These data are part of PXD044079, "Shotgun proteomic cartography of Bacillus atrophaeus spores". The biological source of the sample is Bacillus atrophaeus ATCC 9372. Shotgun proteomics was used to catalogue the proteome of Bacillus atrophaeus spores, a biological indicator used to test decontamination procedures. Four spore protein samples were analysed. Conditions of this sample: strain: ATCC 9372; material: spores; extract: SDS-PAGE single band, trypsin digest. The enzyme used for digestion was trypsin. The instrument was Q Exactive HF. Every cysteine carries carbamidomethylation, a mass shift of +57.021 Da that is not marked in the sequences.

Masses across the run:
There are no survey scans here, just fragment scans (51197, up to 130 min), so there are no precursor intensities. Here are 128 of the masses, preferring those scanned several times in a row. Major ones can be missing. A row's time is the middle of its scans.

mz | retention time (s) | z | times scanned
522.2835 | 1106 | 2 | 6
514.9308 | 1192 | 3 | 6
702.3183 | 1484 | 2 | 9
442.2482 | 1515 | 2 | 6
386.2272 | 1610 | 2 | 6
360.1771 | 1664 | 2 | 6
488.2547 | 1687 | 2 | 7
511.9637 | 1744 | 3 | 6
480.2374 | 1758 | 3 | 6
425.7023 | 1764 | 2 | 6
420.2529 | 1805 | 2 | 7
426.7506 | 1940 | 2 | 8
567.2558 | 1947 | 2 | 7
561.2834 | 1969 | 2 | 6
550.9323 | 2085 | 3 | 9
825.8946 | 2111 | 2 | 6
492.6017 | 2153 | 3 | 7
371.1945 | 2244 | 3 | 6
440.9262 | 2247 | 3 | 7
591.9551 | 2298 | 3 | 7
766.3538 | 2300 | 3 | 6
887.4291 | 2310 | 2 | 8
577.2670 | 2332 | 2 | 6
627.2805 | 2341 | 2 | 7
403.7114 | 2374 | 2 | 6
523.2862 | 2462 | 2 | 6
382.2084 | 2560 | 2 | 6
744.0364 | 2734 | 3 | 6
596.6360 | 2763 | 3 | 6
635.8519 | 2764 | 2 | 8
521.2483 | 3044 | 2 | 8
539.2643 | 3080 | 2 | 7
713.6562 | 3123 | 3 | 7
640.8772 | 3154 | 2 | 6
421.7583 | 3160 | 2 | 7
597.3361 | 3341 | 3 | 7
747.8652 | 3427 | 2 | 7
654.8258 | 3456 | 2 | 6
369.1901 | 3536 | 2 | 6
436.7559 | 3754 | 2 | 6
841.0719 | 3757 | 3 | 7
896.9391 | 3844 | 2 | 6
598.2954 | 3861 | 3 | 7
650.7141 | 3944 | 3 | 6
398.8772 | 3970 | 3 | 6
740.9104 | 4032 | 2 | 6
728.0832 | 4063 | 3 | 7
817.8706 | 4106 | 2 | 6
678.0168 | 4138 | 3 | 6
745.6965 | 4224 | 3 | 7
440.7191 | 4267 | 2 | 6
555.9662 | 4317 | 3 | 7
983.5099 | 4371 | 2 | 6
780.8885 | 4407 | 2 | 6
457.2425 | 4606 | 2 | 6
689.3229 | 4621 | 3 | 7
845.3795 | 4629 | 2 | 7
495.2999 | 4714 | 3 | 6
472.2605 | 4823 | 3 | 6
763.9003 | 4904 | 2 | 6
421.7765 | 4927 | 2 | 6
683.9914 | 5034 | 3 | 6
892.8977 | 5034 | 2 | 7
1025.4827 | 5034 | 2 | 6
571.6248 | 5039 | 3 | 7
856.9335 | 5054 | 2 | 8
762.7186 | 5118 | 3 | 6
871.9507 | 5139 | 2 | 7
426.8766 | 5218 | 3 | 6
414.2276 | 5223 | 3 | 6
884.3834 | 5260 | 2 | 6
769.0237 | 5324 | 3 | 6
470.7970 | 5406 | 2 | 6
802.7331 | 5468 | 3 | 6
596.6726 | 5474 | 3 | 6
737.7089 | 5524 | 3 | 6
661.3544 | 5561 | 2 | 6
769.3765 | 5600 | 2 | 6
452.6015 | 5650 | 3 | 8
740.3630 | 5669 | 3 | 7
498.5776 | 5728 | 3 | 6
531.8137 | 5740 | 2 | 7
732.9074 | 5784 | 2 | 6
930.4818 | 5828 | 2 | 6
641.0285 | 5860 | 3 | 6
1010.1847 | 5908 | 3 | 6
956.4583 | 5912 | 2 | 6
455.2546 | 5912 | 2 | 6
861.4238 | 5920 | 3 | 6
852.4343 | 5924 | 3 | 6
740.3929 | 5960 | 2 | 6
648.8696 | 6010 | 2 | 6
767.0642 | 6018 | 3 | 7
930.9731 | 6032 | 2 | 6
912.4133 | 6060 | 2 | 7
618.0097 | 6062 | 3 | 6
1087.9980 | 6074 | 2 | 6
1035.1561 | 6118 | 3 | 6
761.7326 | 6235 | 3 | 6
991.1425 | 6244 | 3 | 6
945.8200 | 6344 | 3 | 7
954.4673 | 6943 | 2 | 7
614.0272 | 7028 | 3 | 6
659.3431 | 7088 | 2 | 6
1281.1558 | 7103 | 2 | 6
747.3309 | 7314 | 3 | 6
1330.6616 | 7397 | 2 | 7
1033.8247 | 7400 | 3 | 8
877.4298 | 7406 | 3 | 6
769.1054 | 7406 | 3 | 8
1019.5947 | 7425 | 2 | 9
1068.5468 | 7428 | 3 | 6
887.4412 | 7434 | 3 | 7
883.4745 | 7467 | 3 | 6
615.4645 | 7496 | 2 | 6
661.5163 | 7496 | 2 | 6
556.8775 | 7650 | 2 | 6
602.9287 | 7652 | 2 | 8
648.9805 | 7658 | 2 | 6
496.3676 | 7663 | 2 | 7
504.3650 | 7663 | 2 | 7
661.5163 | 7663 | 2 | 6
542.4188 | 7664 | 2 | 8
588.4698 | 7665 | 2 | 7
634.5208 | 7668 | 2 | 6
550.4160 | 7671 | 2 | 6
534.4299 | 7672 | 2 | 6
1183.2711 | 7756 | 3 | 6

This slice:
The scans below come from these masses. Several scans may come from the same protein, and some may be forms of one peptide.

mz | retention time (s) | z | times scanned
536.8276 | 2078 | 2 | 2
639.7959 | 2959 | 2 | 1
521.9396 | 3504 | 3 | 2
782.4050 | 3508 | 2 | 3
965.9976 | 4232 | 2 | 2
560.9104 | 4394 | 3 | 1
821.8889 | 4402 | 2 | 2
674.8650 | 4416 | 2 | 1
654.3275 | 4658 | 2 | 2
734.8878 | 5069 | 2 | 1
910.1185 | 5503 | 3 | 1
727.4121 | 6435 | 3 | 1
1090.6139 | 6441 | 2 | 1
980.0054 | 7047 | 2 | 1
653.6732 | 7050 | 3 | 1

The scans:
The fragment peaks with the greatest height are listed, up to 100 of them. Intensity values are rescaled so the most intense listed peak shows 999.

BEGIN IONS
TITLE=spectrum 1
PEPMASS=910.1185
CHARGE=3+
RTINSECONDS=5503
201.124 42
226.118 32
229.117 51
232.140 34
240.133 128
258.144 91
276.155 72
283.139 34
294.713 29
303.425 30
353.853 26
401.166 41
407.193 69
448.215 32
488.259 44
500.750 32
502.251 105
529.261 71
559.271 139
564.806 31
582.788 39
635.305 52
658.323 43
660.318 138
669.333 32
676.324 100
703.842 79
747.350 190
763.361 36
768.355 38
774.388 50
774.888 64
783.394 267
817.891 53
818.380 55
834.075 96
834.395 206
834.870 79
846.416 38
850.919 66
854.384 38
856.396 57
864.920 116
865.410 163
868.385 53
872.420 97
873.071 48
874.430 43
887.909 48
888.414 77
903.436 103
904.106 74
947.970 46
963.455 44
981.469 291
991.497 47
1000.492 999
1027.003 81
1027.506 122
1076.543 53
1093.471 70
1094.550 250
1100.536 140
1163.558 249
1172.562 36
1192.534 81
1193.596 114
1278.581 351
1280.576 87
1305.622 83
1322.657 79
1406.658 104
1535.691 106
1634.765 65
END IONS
Putative peptide: IDGDKFSAFIVEKDYPGVSTGPEEK 0.99
Ions assigned: a2 201.124, b2 229.117, a3 258.144, y2 276.155, b4 401.166, internal KDY 407.193, internal GDKF 448.215, y10^2 500.750, y4 502.251, b5 529.261, y5 559.271, b6-H2O 658.323, y6 660.318, b6 676.324, y13^2 703.842, y7 747.350, b7 763.361, y14^2 768.355, b14-H2O^2 774.388, b14-NH3^2 774.888, b14^2 783.394, y15^2 817.891, y23^3 834.075, b8 834.395, y8 846.416, b15^2 864.920, y24^3 872.420, y16^2 874.430, y9 903.436, parent-H2O^3 904.106, y17^2 947.970, b9-H2O 963.455, b9 981.469, b18^2 991.497, y10 1000.492, y19^2 1027.003, y19^2+i 1027.506, b10-H2O 1076.543, b10 1094.550, y20^2 1100.536, y11 1163.558, y12 1278.581, b12-NH3 1305.622, b12 1322.657, y13 1406.658

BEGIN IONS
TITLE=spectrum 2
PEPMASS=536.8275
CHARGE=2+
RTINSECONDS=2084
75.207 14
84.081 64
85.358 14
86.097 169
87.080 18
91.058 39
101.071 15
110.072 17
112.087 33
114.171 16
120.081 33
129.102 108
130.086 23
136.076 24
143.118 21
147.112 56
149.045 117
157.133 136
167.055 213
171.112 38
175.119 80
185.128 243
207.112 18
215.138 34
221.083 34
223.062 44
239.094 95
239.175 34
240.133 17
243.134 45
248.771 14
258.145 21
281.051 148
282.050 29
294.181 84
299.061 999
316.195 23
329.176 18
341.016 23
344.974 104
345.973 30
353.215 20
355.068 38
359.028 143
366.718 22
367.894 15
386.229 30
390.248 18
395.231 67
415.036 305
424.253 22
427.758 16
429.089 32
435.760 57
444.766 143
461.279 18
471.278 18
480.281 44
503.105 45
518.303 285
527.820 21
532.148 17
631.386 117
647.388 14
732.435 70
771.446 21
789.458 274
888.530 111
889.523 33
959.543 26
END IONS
Putative peptide: LAVGTIGASKR 0.99
Ions assigned: imm. K-NH3 84.081, imm. L/I 86.097, imm. R-NH3 112.087, a2 157.133, y1 175.119, b2 185.128, internal VGT-H2O 240.133, internal VGT 258.145, y6^2 316.195, y7^2 366.718, y8-H2O^2 386.229, y3 390.248, y8^2 395.231, b5-H2O 424.253, y9-H2O^2 435.760, y9^2 444.766, y4 461.279, y10-H2O^2 471.278, y10^2 480.281, y5 518.303, parent-H2O^2 527.820, y6 631.386, y7 732.435, y8-H2O 771.446, y8 789.458, y9 888.530

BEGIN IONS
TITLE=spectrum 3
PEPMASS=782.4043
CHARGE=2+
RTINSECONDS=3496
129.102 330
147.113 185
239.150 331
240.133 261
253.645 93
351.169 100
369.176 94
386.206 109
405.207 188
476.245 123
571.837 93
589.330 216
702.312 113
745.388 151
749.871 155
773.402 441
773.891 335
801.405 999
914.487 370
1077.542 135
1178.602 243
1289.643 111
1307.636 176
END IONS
Putative peptide: QKETYLPDLASGNK 0.99
Ions assigned: y1-H2O 129.102, y1 147.113, b2-H2O 239.150, b2-NH3 240.133, b3-NH3 369.176, b3 386.206, y4 405.207, y5 476.245, y6 589.330, b6-H2O 745.388, parent-H2O^2 773.402, parent-NH3^2 773.891, y8 801.405, y9 914.487, y10 1077.542, y11 1178.602, y12-H2O 1289.643, y12 1307.636

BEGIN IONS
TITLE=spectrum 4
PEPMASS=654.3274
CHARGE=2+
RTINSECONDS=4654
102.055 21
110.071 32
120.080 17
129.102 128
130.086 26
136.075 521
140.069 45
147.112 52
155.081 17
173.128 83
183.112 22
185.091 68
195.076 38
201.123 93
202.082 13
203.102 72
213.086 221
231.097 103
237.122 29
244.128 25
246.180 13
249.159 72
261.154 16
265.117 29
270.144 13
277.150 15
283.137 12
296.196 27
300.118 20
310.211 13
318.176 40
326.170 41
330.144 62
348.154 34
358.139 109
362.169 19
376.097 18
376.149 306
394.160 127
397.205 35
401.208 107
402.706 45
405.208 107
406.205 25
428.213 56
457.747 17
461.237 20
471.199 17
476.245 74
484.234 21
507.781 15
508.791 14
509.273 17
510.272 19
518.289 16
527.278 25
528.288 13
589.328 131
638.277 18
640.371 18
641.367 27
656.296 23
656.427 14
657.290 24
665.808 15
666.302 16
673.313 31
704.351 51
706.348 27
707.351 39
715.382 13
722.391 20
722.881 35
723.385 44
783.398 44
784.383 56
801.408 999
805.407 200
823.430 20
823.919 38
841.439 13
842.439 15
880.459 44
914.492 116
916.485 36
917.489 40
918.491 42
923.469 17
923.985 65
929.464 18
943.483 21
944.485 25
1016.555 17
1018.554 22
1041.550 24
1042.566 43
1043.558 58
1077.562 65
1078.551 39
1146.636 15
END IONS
Relative to scan 3, this peptide measures about 256.15 Da lighter. Recurring here: scan 3's y1, y4, y5, y6, y8, y9 and y10.
Putative peptide: ETYLPDLASGNK 0.99
Ions assigned: a1 102.055, y1-H2O 129.102, y1-NH3 130.086, imm. Y 136.075, y1 147.112, a2 203.102, b2-H2O 213.086, b2 231.097, internal TY-CO 237.122, y2-NH3 244.128, y2 261.154, internal TY 265.117, y3 318.176, internal LPD 326.170, b3-H2O 376.149, b3 394.160, internal PDLA 397.205, y8^2 401.208, y4 405.208, y9^2 457.747, y5 476.245, y6 589.328, y7 704.351, y8-H2O 783.398, y8-NH3 784.383, y8 801.408, y9 914.492, y10 1077.562
Probable second peptide in the scan: ISISNPSDKVLPGMNASVK, 3+, precursor 653.02. Ions: b2 201.123, y2 246.180, y5 518.289, y7 706.348, y9 916.485, b10 1041.550

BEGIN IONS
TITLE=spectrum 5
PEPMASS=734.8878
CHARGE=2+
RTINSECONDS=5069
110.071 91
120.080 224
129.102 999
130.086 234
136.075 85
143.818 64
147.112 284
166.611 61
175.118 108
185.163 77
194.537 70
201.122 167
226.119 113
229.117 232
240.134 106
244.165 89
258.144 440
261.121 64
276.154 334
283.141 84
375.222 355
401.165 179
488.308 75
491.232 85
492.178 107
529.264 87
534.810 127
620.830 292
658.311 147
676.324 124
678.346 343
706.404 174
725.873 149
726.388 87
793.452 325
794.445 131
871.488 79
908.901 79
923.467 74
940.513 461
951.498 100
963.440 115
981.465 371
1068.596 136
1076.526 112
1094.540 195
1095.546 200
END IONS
Compared with scan 1, the neutral mass is about 1259.57 Da lighter. Recurring here: that scan's b2, b4, b5, b6, b9, b10 and y2.
Putative peptide: IDGDKFSAFIVEK 0.99
Ions assigned: imm. F 120.080, y1-H2O 129.102, y1-NH3 130.086, y1 147.112, a2 201.122, b2 229.117, a3 258.144, y2 276.154, y3 375.222, b4 401.165, y4 488.308, b9^2 491.232, b5 529.264, y9^2 534.810, y11^2 620.830, b6-H2O 658.311, b6 676.324, y12^2 678.346, y6 706.404, parent-H2O^2 725.873, parent-NH3^2 726.388, y7 793.452, y8 940.513, b9-H2O 963.440, b9 981.465, y9 1068.596, b10-H2O 1076.526, b10 1094.540, b10+i 1095.546

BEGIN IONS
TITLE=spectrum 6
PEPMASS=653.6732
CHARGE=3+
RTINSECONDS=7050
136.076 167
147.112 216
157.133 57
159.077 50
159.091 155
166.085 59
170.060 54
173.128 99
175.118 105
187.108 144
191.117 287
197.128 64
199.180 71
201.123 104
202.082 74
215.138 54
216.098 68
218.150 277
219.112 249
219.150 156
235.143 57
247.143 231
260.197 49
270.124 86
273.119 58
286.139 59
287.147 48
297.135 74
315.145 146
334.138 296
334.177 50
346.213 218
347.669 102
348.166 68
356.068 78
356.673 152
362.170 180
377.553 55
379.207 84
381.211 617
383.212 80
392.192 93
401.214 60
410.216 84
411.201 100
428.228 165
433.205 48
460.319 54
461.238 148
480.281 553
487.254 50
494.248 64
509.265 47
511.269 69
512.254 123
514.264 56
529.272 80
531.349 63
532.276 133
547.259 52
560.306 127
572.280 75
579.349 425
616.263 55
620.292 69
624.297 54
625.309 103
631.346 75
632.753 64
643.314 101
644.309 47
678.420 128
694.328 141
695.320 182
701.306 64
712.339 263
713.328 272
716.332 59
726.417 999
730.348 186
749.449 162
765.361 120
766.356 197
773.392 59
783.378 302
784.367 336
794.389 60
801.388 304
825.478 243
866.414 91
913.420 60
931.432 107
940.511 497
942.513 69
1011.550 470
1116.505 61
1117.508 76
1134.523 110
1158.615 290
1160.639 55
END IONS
Putative peptide: QWITNSAFADVFVVYAK 0.99
Ions assigned: imm. Y 136.076, y1 147.112, internal SA 159.077, imm. W 159.091, internal AF-CO 191.117, internal IT-H2O 197.128, y2-NH3 201.123, internal NS 202.082, internal IT 215.138, internal TN 216.098, y2 218.150, internal AF 219.112, internal VF-CO 219.150, internal VF 247.143, internal NSA 273.119, internal ADV 286.139, a2 287.147, b2-H2O 297.135, b2 315.145, internal FAD 334.138, internal VYA 334.177, internal VFV 346.213, internal DVF 362.170, y3 381.211, b3-H2O 410.216, b3-NH3 411.201, b3 428.228, internal FADV 433.205, internal DVFV 461.238, y4 480.281, b4-H2O 511.269, b4-NH3 512.254, b4 529.272, y5 579.349, b5-H2O 625.309, b5 643.314, b6-H2O 712.339, b6-NH3 713.328, y6 726.417, b6 730.348, a7 773.392, b7-H2O 783.378, b7-NH3 784.367, b7 801.388, y7 825.478, b8-NH3 931.432, y8 940.511, y9 1011.550, b10-H2O 1116.505, b10-H2O+i 1117.508, b10 1134.523, y10 1158.615

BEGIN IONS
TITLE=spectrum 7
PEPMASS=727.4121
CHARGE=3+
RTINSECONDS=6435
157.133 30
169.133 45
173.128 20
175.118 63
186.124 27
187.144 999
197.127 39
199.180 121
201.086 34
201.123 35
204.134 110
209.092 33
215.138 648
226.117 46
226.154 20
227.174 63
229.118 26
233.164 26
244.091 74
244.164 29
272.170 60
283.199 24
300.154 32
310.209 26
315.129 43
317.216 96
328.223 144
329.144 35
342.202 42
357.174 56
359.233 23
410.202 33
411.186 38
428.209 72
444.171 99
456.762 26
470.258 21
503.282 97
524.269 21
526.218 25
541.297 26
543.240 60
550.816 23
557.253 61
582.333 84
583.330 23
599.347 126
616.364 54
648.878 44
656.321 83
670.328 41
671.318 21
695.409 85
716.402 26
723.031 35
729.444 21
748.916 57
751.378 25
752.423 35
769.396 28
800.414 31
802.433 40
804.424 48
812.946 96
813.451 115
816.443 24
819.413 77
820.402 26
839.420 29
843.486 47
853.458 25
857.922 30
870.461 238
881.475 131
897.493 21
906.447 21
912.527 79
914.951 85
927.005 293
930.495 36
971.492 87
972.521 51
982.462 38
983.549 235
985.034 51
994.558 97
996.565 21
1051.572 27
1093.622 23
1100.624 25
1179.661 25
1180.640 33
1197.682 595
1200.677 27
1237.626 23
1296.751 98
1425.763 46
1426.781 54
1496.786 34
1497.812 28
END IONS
Putative peptide: TLILDQAEVPKENLLGEIGK 0.99
Ions assigned: y2-H2O 186.124, a2 187.144, b2-H2O 197.127, internal LI-CO 199.180, internal AE 201.086, internal LD-CO 201.123, y2 204.134, b2 215.138, internal PK 226.154, internal LI 227.174, internal LD 229.118, internal DQ 244.091, internal AEV 300.154, b3-H2O 310.209, internal DQA 315.129, y3 317.216, b3 328.223, internal QAE 329.144, internal ILD 342.202, internal LDQ 357.174, internal LDQA 428.209, internal DQAE 444.171, internal ILDQ 470.258, y5 503.282, y10^2 550.816, y11^2 599.347, y6 616.364, y12^2 648.878, internal PKENLL 695.409, y7 729.444, y14^2 748.916, y15-NH3^2 804.424, y15^2 812.946, y15^2+i 813.451, y8 843.486, y16^2 870.461, y17^2 927.005, y9 972.521, b9 983.549, y10 1100.624, y11-H2O 1179.661, y11-NH3 1180.640, y11 1197.682, y12 1296.751

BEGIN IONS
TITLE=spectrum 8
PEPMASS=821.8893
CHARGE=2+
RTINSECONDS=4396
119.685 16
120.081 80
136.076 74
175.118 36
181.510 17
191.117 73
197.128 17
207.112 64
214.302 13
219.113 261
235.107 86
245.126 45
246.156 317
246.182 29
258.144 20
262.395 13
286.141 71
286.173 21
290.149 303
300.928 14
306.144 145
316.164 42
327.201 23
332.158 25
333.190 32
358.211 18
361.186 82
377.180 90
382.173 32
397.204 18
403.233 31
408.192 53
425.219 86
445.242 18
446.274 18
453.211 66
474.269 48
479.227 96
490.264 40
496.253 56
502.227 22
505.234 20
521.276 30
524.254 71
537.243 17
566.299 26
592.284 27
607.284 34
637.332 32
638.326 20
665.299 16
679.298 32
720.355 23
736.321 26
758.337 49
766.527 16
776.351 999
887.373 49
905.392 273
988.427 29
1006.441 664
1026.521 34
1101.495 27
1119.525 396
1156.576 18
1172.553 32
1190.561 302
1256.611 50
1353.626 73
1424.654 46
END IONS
Putative peptide: FAAYALTEPSSGSDAR 0.99
Ions assigned: imm. F 120.081, imm. Y 136.076, y1 175.118, a2 191.117, internal AY-CO 207.112, b2 219.113, internal AY 235.107, y2 246.156, internal ALT 286.173, b3 290.149, internal AAY 306.144, y3 361.186, internal AAYA 377.180, a4 425.219, b4 453.211, a5 496.253, y5 505.234, b5 524.254, b6 637.332, y7 679.298, y8-H2O 758.337, y8 776.351, y9 905.392, y10-H2O 988.427, y10 1006.441, y11 1119.525, y12-H2O 1172.553, y12 1190.561, y13 1353.626, y14 1424.654

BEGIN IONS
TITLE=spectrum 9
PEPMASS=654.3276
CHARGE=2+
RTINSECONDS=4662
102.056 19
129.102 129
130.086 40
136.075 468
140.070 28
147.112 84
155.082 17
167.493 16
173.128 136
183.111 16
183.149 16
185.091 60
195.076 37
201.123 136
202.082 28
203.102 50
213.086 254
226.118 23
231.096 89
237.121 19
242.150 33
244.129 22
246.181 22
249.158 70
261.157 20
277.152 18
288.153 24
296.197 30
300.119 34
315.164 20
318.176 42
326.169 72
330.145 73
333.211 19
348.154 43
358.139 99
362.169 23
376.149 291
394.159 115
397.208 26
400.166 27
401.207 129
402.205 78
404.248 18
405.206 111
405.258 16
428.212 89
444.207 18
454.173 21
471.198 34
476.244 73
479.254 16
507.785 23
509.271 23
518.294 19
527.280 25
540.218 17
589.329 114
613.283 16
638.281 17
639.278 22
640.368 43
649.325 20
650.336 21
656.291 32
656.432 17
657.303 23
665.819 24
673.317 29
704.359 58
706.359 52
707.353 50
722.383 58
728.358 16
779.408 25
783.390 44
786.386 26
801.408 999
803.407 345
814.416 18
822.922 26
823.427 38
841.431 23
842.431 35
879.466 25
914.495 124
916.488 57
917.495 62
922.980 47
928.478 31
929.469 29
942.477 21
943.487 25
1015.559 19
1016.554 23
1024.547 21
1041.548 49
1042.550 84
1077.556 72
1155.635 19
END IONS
The same precursor as scan 4 and at about the same time. The peaks in common include scan 4's y4, y5, y6, y7, y8, y8^2, y9 and y10.
Putative peptide: ETYLPDLASGNK 0.99
Ions assigned: a1 102.056, y1-H2O 129.102, y1-NH3 130.086, imm. Y 136.075, y1 147.112, a2 203.102, b2-H2O 213.086, b2 231.096, y2-NH3 244.129, internal YL-CO 249.158, y2 261.157, internal YL 277.152, y3 318.176, internal LPD 326.169, b3-H2O 376.149, b3 394.159, internal PDLA 397.208, y8^2 401.207, y4 405.206, y5 476.244, y6 589.329, y7 704.359, y8-H2O 783.390, y8 801.408, y9 914.495, y10 1077.556
Probable second peptide in the scan: ISISNPSDKVLPGMNASVK, 3+, precursor 653.02. Ions: b2 201.123, y2 246.181, y3 333.211, y4 404.248, y5 518.294, y8 803.407, y9 916.488, y10 1015.559, b10 1041.548

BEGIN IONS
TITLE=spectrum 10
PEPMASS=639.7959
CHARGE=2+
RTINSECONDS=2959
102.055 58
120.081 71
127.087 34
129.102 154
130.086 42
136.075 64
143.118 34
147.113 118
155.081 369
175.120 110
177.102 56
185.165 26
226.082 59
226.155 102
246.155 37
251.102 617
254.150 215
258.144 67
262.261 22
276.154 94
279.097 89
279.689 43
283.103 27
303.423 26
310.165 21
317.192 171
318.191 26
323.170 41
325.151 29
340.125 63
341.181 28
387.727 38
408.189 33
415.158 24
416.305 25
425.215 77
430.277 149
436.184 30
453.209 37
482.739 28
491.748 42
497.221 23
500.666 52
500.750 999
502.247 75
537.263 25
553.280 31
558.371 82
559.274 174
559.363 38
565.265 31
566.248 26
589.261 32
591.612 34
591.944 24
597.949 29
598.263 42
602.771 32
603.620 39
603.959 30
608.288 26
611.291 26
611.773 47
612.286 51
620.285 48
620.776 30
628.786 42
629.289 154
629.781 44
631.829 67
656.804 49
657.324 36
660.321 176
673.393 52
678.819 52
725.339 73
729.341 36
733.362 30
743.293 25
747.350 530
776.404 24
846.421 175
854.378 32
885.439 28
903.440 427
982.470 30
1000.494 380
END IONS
Compared with scan 1, the neutral mass is about 1449.76 Da lighter. The peaks in common include that scan's y4, y5, y6, y7, y8, y9, y10 and y10^2.
Putative peptide: DYPGVSTGPEEK 0.99
Ions assigned: imm. E 102.055, internal PG-CO 127.087, y1-H2O 129.102, y1-NH3 130.086, imm. Y 136.075, y1 147.113, internal PG 155.081, a2 251.102, internal PGV 254.150, y2-H2O 258.144, y2 276.154, b2 279.097, internal PGVS 341.181, b4-H2O 415.158, y10-H2O^2 491.748, y10^2 500.750, y4 502.247, y5 559.274, y6 660.321, y7-H2O 729.341, y7 747.350, y8 846.421, y9-H2O 885.439, y9 903.440, y10 1000.494

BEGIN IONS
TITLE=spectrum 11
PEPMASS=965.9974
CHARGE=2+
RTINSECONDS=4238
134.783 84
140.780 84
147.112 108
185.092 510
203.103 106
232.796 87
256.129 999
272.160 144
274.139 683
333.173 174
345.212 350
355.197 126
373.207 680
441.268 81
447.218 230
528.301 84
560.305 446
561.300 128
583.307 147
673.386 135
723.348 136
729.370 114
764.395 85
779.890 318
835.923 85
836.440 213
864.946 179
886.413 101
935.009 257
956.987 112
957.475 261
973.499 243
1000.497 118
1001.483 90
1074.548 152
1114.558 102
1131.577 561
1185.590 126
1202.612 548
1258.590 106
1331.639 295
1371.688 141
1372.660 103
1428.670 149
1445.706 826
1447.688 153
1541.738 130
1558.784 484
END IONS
Putative peptide: TTAVLNEAGTHYILNGEK 0.99
Ions assigned: y1 147.112, b2-H2O 185.092, b2 203.103, b3-H2O 256.129, internal TAV 272.160, b3 274.139, y3 333.173, a4 345.212, b4-H2O 355.197, b4 373.207, y4 447.218, y5 560.305, b6-NH3 583.307, y6 673.386, y13^2 723.348, b7 729.370, y14^2 779.890, y7 836.440, y16^2 864.946, parent-H2O^2 956.987, parent-NH3^2 957.475, y8 973.499, y9 1074.548, y10-NH3 1114.558, y10 1131.577, y11-NH3 1185.590, y11 1202.612, b12 1258.590, y12 1331.639, b13 1371.688, y13-NH3 1428.670, y13 1445.706, y14-NH3 1541.738, y14 1558.784

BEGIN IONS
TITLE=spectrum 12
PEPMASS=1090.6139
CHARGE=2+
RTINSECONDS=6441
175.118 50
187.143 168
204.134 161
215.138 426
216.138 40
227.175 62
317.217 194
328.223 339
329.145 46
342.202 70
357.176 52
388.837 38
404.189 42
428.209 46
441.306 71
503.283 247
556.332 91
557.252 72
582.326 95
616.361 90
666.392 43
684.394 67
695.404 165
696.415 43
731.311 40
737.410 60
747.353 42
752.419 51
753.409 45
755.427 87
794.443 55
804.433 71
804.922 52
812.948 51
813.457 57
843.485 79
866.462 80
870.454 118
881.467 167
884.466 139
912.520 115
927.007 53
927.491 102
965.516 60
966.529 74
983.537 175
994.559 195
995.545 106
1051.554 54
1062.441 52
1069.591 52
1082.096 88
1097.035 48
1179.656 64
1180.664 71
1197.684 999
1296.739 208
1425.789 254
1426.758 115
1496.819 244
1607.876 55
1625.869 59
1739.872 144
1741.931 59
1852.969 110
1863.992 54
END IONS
Same neutral mass as scan 7, at another charge and at about the same time. Shared peaks include scan 7's y5, y6, y8, y11, y12, y15^2, y16^2 and y17^2.
Putative peptide: TLILDQAEVPKENLLGEIGK 0.99
Ions assigned: a2 187.143, y2 204.134, b2 215.138, internal LI 227.175, y3 317.217, b3 328.223, internal QAE 329.145, internal ILD 342.202, internal LDQ 357.176, internal LDQA 428.209, b4 441.306, y5 503.283, b5 556.332, internal PKENL 582.326, y6 616.361, b6-H2O 666.392, b6 684.394, internal PKENLL 695.404, b7-H2O 737.410, b7 755.427, y15-NH3^2 804.433, y15^2 812.948, y15^2+i 813.457, y8 843.485, b8-H2O 866.462, y16^2 870.454, b8 884.466, y17^2 927.007, b9-H2O 965.516, b9-NH3 966.529, b9 983.537, parent-NH3^2 1082.096, y11-H2O 1179.656, y11-NH3 1180.664, y11 1197.684, y12 1296.739, y13 1425.789, y14 1496.819, y15-NH3 1607.876, y17 1852.969, b17 1863.992

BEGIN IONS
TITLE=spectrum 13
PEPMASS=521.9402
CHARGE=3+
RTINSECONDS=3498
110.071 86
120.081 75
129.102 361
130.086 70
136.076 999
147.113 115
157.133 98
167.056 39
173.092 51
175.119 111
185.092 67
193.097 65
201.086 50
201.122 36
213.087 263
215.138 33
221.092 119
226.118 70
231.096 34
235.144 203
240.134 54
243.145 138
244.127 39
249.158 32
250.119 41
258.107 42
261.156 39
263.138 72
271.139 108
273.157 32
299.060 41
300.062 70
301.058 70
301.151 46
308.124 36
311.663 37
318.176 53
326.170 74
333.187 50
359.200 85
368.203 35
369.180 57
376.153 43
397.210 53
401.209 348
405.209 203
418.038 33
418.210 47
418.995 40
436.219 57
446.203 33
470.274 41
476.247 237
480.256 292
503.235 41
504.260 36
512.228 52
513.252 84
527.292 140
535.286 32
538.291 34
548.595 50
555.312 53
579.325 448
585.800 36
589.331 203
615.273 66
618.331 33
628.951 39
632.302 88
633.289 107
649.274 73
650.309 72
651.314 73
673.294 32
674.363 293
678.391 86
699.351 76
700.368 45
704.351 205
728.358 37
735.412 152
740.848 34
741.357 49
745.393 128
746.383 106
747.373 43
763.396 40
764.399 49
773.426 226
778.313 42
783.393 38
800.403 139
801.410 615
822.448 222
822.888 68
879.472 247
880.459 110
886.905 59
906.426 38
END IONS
The same neutral mass as scan 3, at another charge and at about the same time. Shared peaks include scan 3's y1, y4, y5, y6 and y8.
Putative peptide: QKETYLPDLASGNK 0.99
Ions assigned: b2-H2O^2 120.081, y1-H2O 129.102, y1-NH3 130.086, imm. Y 136.076, y1 147.113, b3-NH3^2 185.092, b2-NH3 240.134, y2-H2O 243.145, b4^2 244.127, y2 261.156, y3-NH3 301.151, y3 318.176, internal LPD 326.170, b3-NH3 369.180, internal PDLA 397.210, y8^2 401.209, y4 405.209, y5 476.247, y6 589.331, b5-H2O 632.302, b5-NH3 633.289, b5 650.309, y7 704.351, b6-H2O 745.393, b6-NH3 746.383, b6 763.396, y8-H2O 783.393, y8 801.410
Probable second peptide in the scan: GGGVVFGPTPR, 2+, precursor 522.29. Ions: y1 175.119, b4 271.139, y4 470.274, y5 527.292, y6 674.363, y7 773.426

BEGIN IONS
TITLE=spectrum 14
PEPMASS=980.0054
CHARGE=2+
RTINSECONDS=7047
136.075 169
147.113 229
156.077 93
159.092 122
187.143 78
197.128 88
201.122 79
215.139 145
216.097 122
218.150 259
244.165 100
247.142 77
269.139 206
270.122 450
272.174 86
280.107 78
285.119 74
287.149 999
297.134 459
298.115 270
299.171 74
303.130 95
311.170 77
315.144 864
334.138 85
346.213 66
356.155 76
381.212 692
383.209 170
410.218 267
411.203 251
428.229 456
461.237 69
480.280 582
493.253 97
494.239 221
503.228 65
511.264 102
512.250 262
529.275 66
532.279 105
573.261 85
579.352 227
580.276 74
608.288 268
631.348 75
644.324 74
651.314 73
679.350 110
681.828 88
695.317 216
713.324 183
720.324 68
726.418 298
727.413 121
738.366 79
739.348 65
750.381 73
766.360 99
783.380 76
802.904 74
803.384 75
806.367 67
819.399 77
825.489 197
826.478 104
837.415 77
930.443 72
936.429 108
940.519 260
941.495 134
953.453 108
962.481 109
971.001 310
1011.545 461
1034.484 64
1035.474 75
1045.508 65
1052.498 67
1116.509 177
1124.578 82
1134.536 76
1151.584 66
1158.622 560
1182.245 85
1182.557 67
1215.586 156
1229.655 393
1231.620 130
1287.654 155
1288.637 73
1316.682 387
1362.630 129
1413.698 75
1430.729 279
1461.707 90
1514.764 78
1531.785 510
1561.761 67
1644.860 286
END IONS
The same neutral mass as scan 6, at another charge and at about the same time. Recurring here: scan 6's y3, y4, y5, y6, y7, y8, y9 and y10.
Putative peptide: QWITNSAFADVFVVYAK 0.99
Ions assigned: imm. Y 136.075, y1 147.113, imm. W 159.092, internal IT-CO 187.143, internal IT-H2O 197.128, y2-NH3 201.122, internal IT 215.139, internal TN 216.097, y2 218.150, internal VF 247.142, internal TNS-H2O 285.119, a2 287.149, b2-H2O 297.134, b2-NH3 298.115, internal TNS 303.130, b2 315.144, internal FAD 334.138, internal VFV 346.213, y3 381.212, b3-H2O 410.218, b3-NH3 411.203, b3 428.229, internal DVFV 461.237, y4 480.280, b4-H2O 511.264, b4-NH3 512.250, b4 529.275, y5 579.352, b6-NH3 713.324, y6 726.418, b7-H2O 783.380, y7 825.489, b8-H2O 930.443, y8 940.519, parent-H2O^2 971.001, y9 1011.545, b10-H2O 1116.509, b10 1134.536, y10 1158.622, b11-H2O 1215.586, y11 1229.655, y12 1316.682, b12-H2O 1362.630, y13-NH3 1413.698, y13 1430.729, b13-H2O 1461.707, y14-NH3 1514.764, y14 1531.785, b14-NH3 1561.761, y15 1644.860

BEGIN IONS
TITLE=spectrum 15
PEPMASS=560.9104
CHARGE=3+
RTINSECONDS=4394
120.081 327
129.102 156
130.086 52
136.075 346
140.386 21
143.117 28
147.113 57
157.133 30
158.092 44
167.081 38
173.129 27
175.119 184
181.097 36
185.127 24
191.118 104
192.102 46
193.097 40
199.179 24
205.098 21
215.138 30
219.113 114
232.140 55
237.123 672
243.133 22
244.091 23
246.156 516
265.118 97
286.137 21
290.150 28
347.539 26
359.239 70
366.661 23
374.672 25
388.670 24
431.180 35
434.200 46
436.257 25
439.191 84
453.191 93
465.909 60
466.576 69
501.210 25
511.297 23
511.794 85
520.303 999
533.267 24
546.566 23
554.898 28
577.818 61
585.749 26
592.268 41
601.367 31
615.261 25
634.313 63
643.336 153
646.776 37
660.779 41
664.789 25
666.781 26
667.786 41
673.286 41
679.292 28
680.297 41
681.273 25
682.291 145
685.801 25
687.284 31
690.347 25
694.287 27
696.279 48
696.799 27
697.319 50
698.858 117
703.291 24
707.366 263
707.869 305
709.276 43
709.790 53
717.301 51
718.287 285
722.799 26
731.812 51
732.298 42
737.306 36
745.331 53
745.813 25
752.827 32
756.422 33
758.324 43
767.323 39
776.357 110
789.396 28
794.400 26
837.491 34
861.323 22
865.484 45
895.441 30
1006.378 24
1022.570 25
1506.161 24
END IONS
Compared with scan 8, this peptide measures about 37.95 Da heavier. Recurring here: scan 8's b2, b3, y1, y2, y7 and y8.
Putative peptide: FAAYALTEPSSGSDAR plus a calcium ion in place of two protons (+37.947 Da), site not determined 0.90
Ions assigned: imm. F 120.081, imm. Y 136.075, y1-NH3 158.092, y1 175.119, y3^2 181.097, a2 191.118, b2 219.113, y2 246.156, b3 290.150, parent-H2O^3 554.898, y6 592.268, y7 679.292, y13-H2O^2 687.284, y13^2 696.279, y14-H2O^2 722.799, y14^2 731.812, y15-H2O^2 758.324, y15^2 767.323, y8 776.357

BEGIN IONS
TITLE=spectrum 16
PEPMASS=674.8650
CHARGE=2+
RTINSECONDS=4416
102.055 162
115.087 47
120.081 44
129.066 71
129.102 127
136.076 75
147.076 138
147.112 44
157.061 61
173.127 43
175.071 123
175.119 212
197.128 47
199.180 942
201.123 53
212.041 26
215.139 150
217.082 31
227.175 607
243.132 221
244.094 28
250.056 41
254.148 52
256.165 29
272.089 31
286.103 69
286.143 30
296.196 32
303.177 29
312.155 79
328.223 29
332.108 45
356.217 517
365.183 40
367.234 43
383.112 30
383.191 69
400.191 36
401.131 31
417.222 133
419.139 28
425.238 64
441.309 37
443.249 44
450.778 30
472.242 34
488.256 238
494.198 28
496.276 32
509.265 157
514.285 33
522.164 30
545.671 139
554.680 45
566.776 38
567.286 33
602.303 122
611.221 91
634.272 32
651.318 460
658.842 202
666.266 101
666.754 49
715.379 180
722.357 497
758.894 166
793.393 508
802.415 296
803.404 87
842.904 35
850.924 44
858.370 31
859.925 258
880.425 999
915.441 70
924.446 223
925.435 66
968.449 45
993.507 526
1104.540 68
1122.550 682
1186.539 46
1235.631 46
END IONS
Putative peptide: IIELSAAYANQR 0.99
Ions assigned: imm. E 102.055, imm. Y 136.076, internal LS-CO 173.127, y1 175.119, a2 199.180, internal LS 201.123, internal IE-CO 215.139, b2 227.175, internal IE 243.132, y2 303.177, a3 328.223, b3 356.217, y3-NH3 400.191, y3 417.222, internal IELS 443.249, y4 488.256, y5 651.318, y6 722.357, y7 793.393, y8 880.425, y9 993.507, y10-H2O 1104.540, y10 1122.550, y11 1235.631

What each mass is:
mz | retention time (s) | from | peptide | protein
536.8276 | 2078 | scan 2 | LAVGTIGASKR | FAD dependent acyl-CoA dehydrogenase (A0ABN3ZFG1)
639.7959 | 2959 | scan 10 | DYPGVSTGPEEK | FAD dependent acyl-CoA dehydrogenase (A0ABN3ZFG1)
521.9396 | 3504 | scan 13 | QKETYLPDLASGNK | FAD dependent acyl-CoA dehydrogenase (A0ABN3ZFG1)
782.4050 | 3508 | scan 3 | QKETYLPDLASGNK | FAD dependent acyl-CoA dehydrogenase (A0ABN3ZFG1)
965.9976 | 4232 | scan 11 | TTAVLNEAGTHYILNGEK | FAD dependent acyl-CoA dehydrogenase (A0ABN3ZFG1)
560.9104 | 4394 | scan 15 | FAAYALTEPSSGSDAR plus a calcium ion in place of two protons (+37.947 Da), site not determined | FAD dependent acyl-CoA dehydrogenase (A0ABN3ZFG1)
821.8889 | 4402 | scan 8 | FAAYALTEPSSGSDAR | FAD dependent acyl-CoA dehydrogenase (A0ABN3ZFG1)
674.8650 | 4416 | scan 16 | IIELSAAYANQR | FAD dependent acyl-CoA dehydrogenase (A0ABN3ZFG1)
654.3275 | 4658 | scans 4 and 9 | ETYLPDLASGNK | FAD dependent acyl-CoA dehydrogenase (A0ABN3ZFG1)
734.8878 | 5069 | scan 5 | IDGDKFSAFIVEK | FAD dependent acyl-CoA dehydrogenase (A0ABN3ZFG1)
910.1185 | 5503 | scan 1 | IDGDKFSAFIVEKDYPGVSTGPEEK | FAD dependent acyl-CoA dehydrogenase (A0ABN3ZFG1)
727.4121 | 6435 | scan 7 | TLILDQAEVPKENLLGEIGK | FAD dependent acyl-CoA dehydrogenase (A0ABN3ZFG1)
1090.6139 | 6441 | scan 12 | TLILDQAEVPKENLLGEIGK | FAD dependent acyl-CoA dehydrogenase (A0ABN3ZFG1)
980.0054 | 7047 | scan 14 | QWITNSAFADVFVVYAK | FAD dependent acyl-CoA dehydrogenase (A0ABN3ZFG1)
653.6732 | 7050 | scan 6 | QWITNSAFADVFVVYAK | FAD dependent acyl-CoA dehydrogenase (A0ABN3ZFG1)

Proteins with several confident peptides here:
- Scans 1, 2, 3, 4, 5, 6, 7, 8, 9, 10, 11, 12, 13, 14, 15 and 16: 11 peptides of FAD dependent acyl-CoA dehydrogenase (BATR1942_14330, A0ABN3ZFG1). These scans cover residues 131-160, 164-223, 234-253 and 269-291 of its 594 residues.